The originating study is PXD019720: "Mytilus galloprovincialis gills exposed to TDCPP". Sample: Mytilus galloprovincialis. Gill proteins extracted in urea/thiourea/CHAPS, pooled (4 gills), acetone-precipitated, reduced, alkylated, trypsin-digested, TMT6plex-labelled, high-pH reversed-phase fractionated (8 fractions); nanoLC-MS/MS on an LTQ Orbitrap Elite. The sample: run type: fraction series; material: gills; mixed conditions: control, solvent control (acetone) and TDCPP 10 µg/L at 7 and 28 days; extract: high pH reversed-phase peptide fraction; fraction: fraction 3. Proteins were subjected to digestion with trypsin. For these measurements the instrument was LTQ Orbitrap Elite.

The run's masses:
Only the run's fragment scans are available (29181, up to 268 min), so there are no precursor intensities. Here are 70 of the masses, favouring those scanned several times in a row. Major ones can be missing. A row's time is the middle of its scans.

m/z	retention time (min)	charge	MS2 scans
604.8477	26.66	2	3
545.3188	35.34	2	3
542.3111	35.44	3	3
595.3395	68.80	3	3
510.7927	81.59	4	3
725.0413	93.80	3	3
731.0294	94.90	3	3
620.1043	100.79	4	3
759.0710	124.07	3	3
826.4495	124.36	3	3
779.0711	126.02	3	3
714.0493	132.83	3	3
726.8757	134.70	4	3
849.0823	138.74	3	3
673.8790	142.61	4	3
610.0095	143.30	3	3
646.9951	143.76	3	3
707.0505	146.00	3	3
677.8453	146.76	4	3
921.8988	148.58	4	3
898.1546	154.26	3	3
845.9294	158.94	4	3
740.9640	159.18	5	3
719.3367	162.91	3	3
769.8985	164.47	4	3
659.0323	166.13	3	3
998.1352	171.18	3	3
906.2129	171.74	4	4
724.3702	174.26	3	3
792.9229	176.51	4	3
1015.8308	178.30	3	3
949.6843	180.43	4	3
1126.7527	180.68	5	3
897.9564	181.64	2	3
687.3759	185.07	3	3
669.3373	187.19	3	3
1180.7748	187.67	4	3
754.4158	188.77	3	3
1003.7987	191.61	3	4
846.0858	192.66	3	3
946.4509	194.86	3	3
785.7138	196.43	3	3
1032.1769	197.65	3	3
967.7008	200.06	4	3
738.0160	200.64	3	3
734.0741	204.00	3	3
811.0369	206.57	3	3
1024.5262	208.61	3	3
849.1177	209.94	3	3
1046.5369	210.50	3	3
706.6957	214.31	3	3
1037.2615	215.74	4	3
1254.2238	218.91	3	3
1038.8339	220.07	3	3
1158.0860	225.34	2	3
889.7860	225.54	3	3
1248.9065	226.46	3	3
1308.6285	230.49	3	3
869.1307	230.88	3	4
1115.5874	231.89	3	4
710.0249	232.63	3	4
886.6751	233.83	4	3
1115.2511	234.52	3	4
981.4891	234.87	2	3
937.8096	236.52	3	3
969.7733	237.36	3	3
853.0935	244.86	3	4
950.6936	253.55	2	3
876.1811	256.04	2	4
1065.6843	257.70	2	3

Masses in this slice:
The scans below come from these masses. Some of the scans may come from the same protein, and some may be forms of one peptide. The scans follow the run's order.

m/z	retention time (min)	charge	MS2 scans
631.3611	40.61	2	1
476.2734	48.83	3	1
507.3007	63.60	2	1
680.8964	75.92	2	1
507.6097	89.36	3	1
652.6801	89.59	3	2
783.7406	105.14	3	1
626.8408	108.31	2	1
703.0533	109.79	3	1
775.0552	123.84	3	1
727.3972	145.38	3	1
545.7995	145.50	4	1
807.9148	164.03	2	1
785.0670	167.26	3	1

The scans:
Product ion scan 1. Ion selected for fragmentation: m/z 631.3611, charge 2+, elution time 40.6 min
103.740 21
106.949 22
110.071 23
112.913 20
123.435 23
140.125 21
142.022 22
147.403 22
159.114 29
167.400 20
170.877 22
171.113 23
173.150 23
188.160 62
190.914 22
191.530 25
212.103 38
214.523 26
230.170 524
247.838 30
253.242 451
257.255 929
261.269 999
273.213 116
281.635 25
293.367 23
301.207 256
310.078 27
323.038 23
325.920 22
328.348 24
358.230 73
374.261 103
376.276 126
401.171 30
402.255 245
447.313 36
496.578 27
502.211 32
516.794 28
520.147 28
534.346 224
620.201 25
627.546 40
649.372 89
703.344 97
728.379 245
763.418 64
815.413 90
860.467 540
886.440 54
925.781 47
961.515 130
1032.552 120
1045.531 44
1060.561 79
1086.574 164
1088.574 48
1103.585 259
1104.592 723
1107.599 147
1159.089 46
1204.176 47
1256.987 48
Annotation: y1 +K(tmt) = 376.276 | y2 +A = 447.313 | y3 +S = 534.346 | y4 +D = 649.372 | y5 +N = 763.418 | y6 +P = 860.467 | y7 +T = 961.515 | b1 +(tmt)-A = 301.207 | b2 +T = 402.255 | b5 +PND = 728.379 | b6 +S = 815.413 | b7 +A = 886.440 | a1 = 273.213 | a2 = 374.261 | cleaved tag = 230.170
Best hit: (tmt)-ATPNDSAK(tmt) (0.99)
Source protein: Uncharacterized protein (MGAL_10B016630, A0A8B6BFP3)

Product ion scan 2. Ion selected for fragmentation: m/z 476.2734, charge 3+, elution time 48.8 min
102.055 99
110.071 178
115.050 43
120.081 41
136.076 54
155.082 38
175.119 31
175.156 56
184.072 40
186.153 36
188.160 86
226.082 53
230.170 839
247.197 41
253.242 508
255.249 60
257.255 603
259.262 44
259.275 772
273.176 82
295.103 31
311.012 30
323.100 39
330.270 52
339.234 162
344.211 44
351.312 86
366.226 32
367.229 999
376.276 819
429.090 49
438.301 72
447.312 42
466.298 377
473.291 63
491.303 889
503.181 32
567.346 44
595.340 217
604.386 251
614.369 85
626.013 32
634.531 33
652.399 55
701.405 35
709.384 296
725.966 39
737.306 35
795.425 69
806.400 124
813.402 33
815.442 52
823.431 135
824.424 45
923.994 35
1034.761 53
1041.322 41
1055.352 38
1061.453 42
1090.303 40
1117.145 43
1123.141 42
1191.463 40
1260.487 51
Annotation: y1 +K(tmt) = 376.276 | y2 +D = 491.303 | y3 +L = 604.386 | b1 +(tmt)-H = 367.229 | b2 +V = 466.298 | b3 +E = 595.340 | b4 +N = 709.384 | b5 +N = 823.431 | y2-H2O = 473.291 | y4-NH3 = 701.405 | y5-NH3 = 815.442 | b5-NH3 = 806.400 | a1 = 339.234 | a2 = 438.301 | a3 = 567.346 | immonium E = 102.055 | immonium H = 110.071 | cleaved tag = 230.170
Best hit: (tmt)-HVENNLDK(tmt) (0.99)
Source protein: C2 domain-containing protein (MGAL_10B067015, A0A8B6FZ76)

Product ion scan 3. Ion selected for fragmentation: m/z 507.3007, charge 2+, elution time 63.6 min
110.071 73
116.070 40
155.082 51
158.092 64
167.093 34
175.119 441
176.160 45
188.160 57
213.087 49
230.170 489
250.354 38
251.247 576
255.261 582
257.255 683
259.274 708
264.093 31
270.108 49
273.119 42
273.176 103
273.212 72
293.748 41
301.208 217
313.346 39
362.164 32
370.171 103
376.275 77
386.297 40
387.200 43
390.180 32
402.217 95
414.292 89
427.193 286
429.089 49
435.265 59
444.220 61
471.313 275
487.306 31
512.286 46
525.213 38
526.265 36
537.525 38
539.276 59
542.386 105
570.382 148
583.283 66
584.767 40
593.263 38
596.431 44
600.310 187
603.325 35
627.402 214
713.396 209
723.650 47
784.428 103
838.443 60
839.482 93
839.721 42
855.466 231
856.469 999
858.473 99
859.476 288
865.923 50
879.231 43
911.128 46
Annotation: y1 +R = 175.119 | y3 +PD = 387.200 | y4 +G = 444.220 | y6 +GV = 600.310 | y7 +I = 713.396 | b1 +(tmt)-A = 301.208 | b2 +I = 414.292 | b3 +G = 471.313 | b4 +V = 570.382 | b5 +G = 627.402 | b7 +PD = 839.482 | y1-NH3 = 158.092 | y2-NH3 = 273.119 | y3-NH3 = 370.171 | y4-NH3 = 427.193 | y5-NH3 = 526.265 | y6-NH3 = 583.283 | a1 = 273.212 | a2 = 386.297 | a4 = 542.386 | GPD internal = 270.108 | cleaved tag = 230.170
Best hit: (tmt)-AIGVGPDR (0.99)
Source protein: VWFA domain-containing protein (MGAL_10B053114, A0A8B6EJF4)

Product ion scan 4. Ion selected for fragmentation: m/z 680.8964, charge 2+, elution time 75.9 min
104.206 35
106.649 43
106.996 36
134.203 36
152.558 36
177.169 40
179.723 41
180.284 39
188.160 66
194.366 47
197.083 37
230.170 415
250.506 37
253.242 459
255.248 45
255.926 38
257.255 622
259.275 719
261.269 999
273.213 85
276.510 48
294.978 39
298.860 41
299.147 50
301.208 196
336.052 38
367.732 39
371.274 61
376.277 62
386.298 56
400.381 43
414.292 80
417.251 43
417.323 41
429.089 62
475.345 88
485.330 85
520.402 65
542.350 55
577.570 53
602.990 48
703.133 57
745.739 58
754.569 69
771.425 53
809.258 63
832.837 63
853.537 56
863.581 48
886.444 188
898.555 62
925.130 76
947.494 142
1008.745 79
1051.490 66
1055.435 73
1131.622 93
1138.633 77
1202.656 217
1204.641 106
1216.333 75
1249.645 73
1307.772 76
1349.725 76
Annotation: y1 +K(tmt) = 376.277 | y2 +V = 475.345 | y7 = 947.494 | b1 +(tmt)-A = 301.208 | b2 +L = 414.292 | b3 +A = 485.330 | b4 +G = 542.350 | b6 +ND = 771.425 | b7 +D = 886.444 | a1 = 273.213 | a2 = 386.298 | cleaved tag = 230.170
Best hit: (tmt)-ALAGNDDVK(tmt) (0.99)
Source protein: Armadillo repeat-containing protein 6 (MGAL_10B009635, A0A8B6HU75)

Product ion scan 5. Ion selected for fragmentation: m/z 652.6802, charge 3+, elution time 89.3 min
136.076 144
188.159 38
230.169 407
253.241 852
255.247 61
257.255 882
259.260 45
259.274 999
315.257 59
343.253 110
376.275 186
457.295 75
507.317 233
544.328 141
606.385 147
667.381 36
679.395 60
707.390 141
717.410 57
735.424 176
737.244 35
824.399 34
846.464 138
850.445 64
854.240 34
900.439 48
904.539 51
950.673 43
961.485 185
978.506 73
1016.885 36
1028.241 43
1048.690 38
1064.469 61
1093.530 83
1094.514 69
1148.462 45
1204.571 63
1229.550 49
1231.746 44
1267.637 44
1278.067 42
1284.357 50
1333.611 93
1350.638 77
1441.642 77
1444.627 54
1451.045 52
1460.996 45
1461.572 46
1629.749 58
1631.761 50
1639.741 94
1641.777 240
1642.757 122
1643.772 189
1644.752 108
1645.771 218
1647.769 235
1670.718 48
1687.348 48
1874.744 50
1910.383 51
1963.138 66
Annotation: y1 +K(tmt) = 376.275 | y2 +M = 507.317 | y3 +V = 606.385 | y4 +E = 735.424 | y5 +D = 850.445 | y7 +DQ = 1093.530 | b1 +(tmt)-L = 343.253 | b2 +N = 457.295 | b3 +S = 544.328 | b4 +Y = 707.390 | b6 +RD = 978.506 | b9 +QDE = 1350.638 | y4-H2O = 717.410 | b5-NH3 = 846.464 | b6-NH3 = 961.485 | b8-NH3 = 1204.571 | b9-NH3 = 1333.611 | a1 = 315.257 | a4 = 679.395 | immonium Y = 136.076 | cleaved tag = 230.169
Best hit: (tmt)-LNSYRDQDEVMK(tmt) (0.99)
Source protein: VWFA domain-containing protein (MGAL_10B053114, A0A8B6EJF4)

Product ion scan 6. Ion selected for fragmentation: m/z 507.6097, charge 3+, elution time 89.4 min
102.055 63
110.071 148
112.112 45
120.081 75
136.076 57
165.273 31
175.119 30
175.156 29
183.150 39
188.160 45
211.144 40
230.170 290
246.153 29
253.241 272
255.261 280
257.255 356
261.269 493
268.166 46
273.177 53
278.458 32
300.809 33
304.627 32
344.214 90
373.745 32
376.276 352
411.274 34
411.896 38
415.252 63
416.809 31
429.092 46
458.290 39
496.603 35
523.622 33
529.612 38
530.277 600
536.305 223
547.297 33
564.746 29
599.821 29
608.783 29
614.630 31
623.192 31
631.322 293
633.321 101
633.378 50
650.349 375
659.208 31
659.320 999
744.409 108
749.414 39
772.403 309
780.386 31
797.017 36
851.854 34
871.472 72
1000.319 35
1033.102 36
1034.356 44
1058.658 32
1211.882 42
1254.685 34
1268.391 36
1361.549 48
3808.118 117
Annotation: y1 +K(tmt) = 376.276 | y2 +C(cam) = 536.305 | y3 +N = 650.349 | y4 +V = 749.414 | b1 +(tmt)-N = 344.214 | b2 +A = 415.252 | b3 +D = 530.277 | b4 +E = 659.320 | b5 +L = 772.403 | b6 +V = 871.472 | y3-NH3 = 633.321 | a4 = 631.322 | a5 = 744.409 | immonium E = 102.055 | cleaved tag = 230.170
Best hit: (tmt)-NADELVNC(cam)K(tmt) (0.99)
Source protein: T-complex protein 1 subunit alpha (MGAL_10B085441, A0A8B6DIG2)

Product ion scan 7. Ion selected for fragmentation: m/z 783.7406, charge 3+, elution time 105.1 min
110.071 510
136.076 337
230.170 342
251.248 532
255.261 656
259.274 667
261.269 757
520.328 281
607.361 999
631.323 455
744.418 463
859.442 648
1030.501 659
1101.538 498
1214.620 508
Annotation: y3 +GSK(tmt) = 520.328 | y4 +S = 607.361 | b4 = 631.323 | b6 +LD = 859.442 | b8 +GN = 1030.501 | b9 +A = 1101.538 | b10 +L = 1214.620 | immonium H = 110.071 | immonium Y = 136.076 | cleaved tag = 230.170
Best hit: (tmt)-QGSELDGNALYLDHSGSK(tmt) (0.90)
Source protein: Nucleolin (MGAL_10B047439, A0A8B6EPX2)

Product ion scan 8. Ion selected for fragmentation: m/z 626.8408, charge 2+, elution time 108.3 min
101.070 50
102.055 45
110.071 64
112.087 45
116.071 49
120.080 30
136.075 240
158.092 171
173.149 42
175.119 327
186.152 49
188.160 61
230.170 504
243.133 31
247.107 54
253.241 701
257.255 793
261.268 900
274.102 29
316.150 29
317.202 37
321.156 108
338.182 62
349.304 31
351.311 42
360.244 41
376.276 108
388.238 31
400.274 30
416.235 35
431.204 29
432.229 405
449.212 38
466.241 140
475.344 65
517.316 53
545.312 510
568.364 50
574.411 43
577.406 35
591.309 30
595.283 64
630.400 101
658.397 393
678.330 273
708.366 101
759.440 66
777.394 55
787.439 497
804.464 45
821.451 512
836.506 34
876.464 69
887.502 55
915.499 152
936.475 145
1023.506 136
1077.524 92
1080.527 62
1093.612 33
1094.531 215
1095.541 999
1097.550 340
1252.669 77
Annotation: y1 +R = 175.119 | y2 +Y = 338.182 | y3 +Q = 466.241 | y4 +E = 595.283 | y5 +L = 708.366 | y6 +L = 821.451 | y7 +D = 936.475 | b1 +(tmt)-S = 317.202 | b2 +D = 432.229 | b3 +L = 545.312 | b4 +L = 658.397 | b5 +E = 787.439 | b6 +Q = 915.499 | y1-NH3 = 158.092 | y2-NH3 = 321.156 | y3-NH3 = 449.212 | a3 = 517.316 | a4 = 630.400 | a5 = 759.440 | a6 = 887.502 | p = 1252.669 | immonium Q = 101.070 | immonium E = 102.055 | immonium R-NH3 = 112.087 | immonium Y = 136.075 | cleaved tag = 230.170
Best hit: (tmt)-SDLLEQYR (0.99)
Source protein: Fused (MGAL_10B022898, A0A8B6E5F5)

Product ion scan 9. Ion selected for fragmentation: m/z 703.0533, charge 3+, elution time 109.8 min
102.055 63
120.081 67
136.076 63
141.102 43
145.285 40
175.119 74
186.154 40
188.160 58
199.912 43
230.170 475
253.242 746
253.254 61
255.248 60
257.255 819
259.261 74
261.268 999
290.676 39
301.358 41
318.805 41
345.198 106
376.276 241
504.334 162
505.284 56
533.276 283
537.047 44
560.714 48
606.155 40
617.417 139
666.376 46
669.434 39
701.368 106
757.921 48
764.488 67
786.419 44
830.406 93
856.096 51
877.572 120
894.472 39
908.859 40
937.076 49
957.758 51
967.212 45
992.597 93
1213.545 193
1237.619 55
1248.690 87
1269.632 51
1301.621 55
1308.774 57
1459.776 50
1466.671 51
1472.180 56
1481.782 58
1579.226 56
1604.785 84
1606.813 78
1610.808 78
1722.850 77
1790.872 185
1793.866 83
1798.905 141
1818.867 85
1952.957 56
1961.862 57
Annotation: y1 +K(tmt) = 376.276 | y2 +Q = 504.334 | y3 +I = 617.417 | y4 +F = 764.488 | y5 +L = 877.572 | y6 +D = 992.597 | b1 +(tmt)-D = 345.198 | b3 +ST = 533.276 | b5 +PA = 701.368 | b6 +E = 830.406 | b9-NH3 = 1213.545 | a3 = 505.284 | immonium E = 102.055 | immonium F = 120.081 | cleaved tag = 230.170
Best hit: (tmt)-DSTPAEREDLFIQK(tmt) (0.99)
Source protein: Serine/threonine-protein phosphatase 2A regulatory subunit B (MGAL_10B068260, A0A8B6EUJ4)

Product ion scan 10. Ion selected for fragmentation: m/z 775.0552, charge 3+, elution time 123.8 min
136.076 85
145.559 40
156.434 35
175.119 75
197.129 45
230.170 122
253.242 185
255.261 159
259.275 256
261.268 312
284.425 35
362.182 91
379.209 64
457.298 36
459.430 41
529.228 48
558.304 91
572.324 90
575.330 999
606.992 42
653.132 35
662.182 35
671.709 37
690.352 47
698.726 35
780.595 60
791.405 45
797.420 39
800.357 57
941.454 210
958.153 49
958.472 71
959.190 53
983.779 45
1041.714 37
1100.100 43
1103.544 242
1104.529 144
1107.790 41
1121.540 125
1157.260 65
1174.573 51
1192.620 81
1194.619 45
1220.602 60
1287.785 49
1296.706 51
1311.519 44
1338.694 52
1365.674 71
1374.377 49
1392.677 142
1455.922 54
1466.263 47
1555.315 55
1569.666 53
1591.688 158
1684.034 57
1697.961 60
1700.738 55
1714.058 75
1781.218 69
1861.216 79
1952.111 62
Annotation: y1 +R = 175.119 | y3 +FG = 379.209 | y5 +PV = 575.330 | y6 +D = 690.352 | y7 +T = 791.405 | y10 +PNT = 1103.544 | y12 +YV = 1365.674 | b2 +(tmt)-IN = 457.298 | b3 +D = 572.324 | b6 +RDD = 958.472 | b7 +Y = 1121.540 | b8 +V = 1220.602 | y3-NH3 = 362.182 | y5-NH3 = 558.304 | b6-NH3 = 941.454 | b7-NH3 = 1104.529 | a8 = 1192.620 | VP internal = 197.129 | PNTTD internal = 529.228 | immonium Y = 136.076 | cleaved tag = 230.170
Best hit: (tmt)-INDRDDYVPNTTDPVFGR (0.99)
Source protein: C2 domain-containing protein (MGAL_10B067015, A0A8B6FZ76)

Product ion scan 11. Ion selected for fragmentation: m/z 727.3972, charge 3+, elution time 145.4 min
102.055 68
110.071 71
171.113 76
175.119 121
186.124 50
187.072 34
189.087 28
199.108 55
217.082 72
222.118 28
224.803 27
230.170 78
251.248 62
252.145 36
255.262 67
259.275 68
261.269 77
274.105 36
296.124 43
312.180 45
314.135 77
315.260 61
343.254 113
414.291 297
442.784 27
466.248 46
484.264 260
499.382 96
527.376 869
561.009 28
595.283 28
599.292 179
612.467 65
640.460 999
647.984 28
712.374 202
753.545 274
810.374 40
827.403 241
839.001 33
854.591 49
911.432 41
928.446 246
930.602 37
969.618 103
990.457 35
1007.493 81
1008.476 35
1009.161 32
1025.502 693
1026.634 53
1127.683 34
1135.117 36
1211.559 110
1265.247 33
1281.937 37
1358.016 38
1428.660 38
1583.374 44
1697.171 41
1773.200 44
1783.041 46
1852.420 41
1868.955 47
Annotation: y1 +R = 175.119 | y2 +H = 312.180 | y4 +AT = 484.264 | y5 +D = 599.292 | y6 +I = 712.374 | y7 +D = 827.403 | y8 +T = 928.446 | y9 +P = 1025.502 | y11 +GE = 1211.559 | b1 +(tmt)-I = 343.254 | b2 +A = 414.291 | b3 +I = 527.376 | b4 +I = 640.460 | b5 +I = 753.545 | b6 +T = 854.591 | b7 +D = 969.618 | b8 +G = 1026.634 | y4-H2O = 466.248 | y7-NH3 = 810.374 | y9-H2O = 1007.493 | y9-NH3 = 1008.476 | a1 = 315.260 | a3 = 499.382 | a4 = 612.467 | PT-CO internal = 171.113 | GE internal = 187.072 | TD-CO internal = 189.087 | PT internal = 199.108 | TD internal = 217.082 | TDG internal = 274.105 | PTD-H2O internal = 296.124 | PTD internal = 314.135 | immonium E = 102.055 | immonium H = 110.071 | cleaved tag = 230.170
Best hit: (tmt)-IAIIITDGEPTDIDATHR (0.99)
Source protein: VWFA domain-containing protein (MGAL_10B053114, A0A8B6EJF4)

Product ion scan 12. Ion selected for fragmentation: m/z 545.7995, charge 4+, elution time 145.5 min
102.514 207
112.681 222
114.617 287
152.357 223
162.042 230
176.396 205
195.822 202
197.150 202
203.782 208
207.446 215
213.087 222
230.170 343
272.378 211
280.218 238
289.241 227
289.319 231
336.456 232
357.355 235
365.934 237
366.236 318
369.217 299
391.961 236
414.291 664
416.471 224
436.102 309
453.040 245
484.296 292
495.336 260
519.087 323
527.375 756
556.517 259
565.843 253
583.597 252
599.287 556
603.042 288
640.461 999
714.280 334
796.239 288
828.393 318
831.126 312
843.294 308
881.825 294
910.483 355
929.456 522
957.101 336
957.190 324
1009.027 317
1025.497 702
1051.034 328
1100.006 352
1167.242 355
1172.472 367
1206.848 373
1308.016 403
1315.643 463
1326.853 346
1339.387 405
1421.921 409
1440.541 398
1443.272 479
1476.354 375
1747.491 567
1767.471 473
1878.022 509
Same neutral mass as scan 11, in a different charge state and at about the same time. Shared peaks include scan 11's b2, b3, b4, y5 and y9.
Annotation: y5 = 599.287 | y9 = 1025.497 | b2 +(tmt)-IA = 414.291 | b3 +I = 527.375 | b4 +I = 640.461 | cleaved tag = 230.170
Best hit: (tmt)-IAIIITDGEPTDIDATHR (0.90)
Source protein: VWFA domain-containing protein (MGAL_10B053114, A0A8B6EJF4)

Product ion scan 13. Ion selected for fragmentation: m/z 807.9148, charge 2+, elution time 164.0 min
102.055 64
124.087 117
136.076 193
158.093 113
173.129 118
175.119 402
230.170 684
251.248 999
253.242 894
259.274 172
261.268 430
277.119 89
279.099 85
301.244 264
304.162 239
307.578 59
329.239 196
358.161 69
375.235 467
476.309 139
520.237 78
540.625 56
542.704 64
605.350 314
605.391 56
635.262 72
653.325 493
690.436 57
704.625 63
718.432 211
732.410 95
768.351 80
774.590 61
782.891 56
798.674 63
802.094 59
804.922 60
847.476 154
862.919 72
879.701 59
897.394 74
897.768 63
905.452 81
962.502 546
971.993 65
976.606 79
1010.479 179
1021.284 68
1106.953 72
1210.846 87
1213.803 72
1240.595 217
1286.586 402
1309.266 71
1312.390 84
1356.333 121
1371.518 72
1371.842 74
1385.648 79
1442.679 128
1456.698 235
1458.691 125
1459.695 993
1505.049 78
Annotation: y1 +R = 175.119 | y3 +SL = 375.235 | y5 +YD = 653.325 | y6 +D = 768.351 | y7 +E = 897.394 | y8 +L = 1010.479 | y10 +FE = 1286.586 | b1 +(tmt)-V = 329.239 | b2 +F = 476.309 | b3 +E = 605.350 | b4 +L = 718.432 | b5 +E = 847.476 | b6 +D = 962.502 | b8 +YD = 1240.595 | y1-NH3 = 158.093 | a1 = 301.244 | a4 = 690.436 | LED internal = 358.161 | immonium E = 102.055 | immonium Y = 136.076 | cleaved tag = 230.170
Best hit: (tmt)-VFELEDYDSLR (0.99)
Source protein: VWFA domain-containing protein (MGAL_10B053114, A0A8B6EJF4)

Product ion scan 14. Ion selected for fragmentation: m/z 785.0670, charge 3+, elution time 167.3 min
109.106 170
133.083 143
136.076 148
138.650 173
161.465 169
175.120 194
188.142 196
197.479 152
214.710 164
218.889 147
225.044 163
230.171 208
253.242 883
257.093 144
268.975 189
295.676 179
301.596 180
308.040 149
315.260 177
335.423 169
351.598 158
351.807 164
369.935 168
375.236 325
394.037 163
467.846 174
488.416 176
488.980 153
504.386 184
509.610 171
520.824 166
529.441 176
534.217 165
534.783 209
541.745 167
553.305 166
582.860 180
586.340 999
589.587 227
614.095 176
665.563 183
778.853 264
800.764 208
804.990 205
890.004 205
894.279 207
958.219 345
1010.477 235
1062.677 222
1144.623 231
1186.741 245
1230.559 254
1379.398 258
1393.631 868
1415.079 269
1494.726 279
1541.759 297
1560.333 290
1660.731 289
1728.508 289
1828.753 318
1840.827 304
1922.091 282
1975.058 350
Annotation: y1 +R = 175.120 | y3 +SL = 375.236 | y8 = 1010.477 | y12 = 1541.759 | b4 = 586.340 | a1 = 315.260 | immonium Y = 136.076 | cleaved tag = 230.171
Best hit: (tmt)-IAGDPERVFELEDYDSLR (0.45) / other (0.55)
Source protein: VWFA domain-containing protein (MGAL_10B053114, A0A8B6EJF4), if the peptide is right

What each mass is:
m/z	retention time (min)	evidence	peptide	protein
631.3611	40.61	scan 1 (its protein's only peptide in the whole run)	(tmt)-ATPNDSAK(tmt)	Uncharacterized protein (A0A8B6BFP3) (rests on one peptide)
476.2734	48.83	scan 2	(tmt)-HVENNLDK(tmt)	C2 domain-containing protein (A0A8B6FZ76)
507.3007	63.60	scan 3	(tmt)-AIGVGPDR	VWFA domain-containing protein (A0A8B6EJF4)
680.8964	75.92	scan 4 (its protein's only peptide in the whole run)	(tmt)-ALAGNDDVK(tmt)	Armadillo repeat-containing protein 6 (A0A8B6HU75) (rests on one peptide)
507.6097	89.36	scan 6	(tmt)-NADELVNC(cam)K(tmt)	T-complex protein 1 subunit alpha (A0A8B6DIG2)
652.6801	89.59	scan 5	(tmt)-LNSYRDQDEVMK(tmt)	VWFA domain-containing protein (A0A8B6EJF4)
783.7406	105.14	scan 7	(tmt)-QGSELDGNALYLDHSGSK(tmt)	Nucleolin (A0A8B6EPX2)
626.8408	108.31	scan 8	(tmt)-SDLLEQYR	Fused (A0A8B6E5F5)
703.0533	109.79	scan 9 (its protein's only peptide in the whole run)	(tmt)-DSTPAEREDLFIQK(tmt)	Serine/threonine-protein phosphatase 2A regulatory subunit B (A0A8B6EUJ4) (rests on one peptide)
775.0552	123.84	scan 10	(tmt)-INDRDDYVPNTTDPVFGR	C2 domain-containing protein (A0A8B6FZ76)
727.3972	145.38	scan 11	(tmt)-IAIIITDGEPTDIDATHR	VWFA domain-containing protein (A0A8B6EJF4)
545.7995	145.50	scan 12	(tmt)-IAIIITDGEPTDIDATHR	VWFA domain-containing protein (A0A8B6EJF4)
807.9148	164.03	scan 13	(tmt)-VFELEDYDSLR	VWFA domain-containing protein (A0A8B6EJF4)
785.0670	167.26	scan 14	(tmt)-IAGDPERVFELEDYDSLR (only a guess)	VWFA domain-containing protein (A0A8B6EJF4), if the peptide is right

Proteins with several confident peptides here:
- Scans 2 and 10: 2 peptides of C2 domain-containing protein (MGAL_10B067015, A0A8B6FZ76). These scans cover residues 114-121 and 970-987 of its 1446 residues.
- Scans 3, 5, 11, 12 and 13: 4 peptides of VWFA domain-containing protein (MGAL_10B053114, A0A8B6EJF4). These scans cover residues 163-170, 185-195, 285-296 and 341-358 of its 432 residues. Scan 14 may belong here too.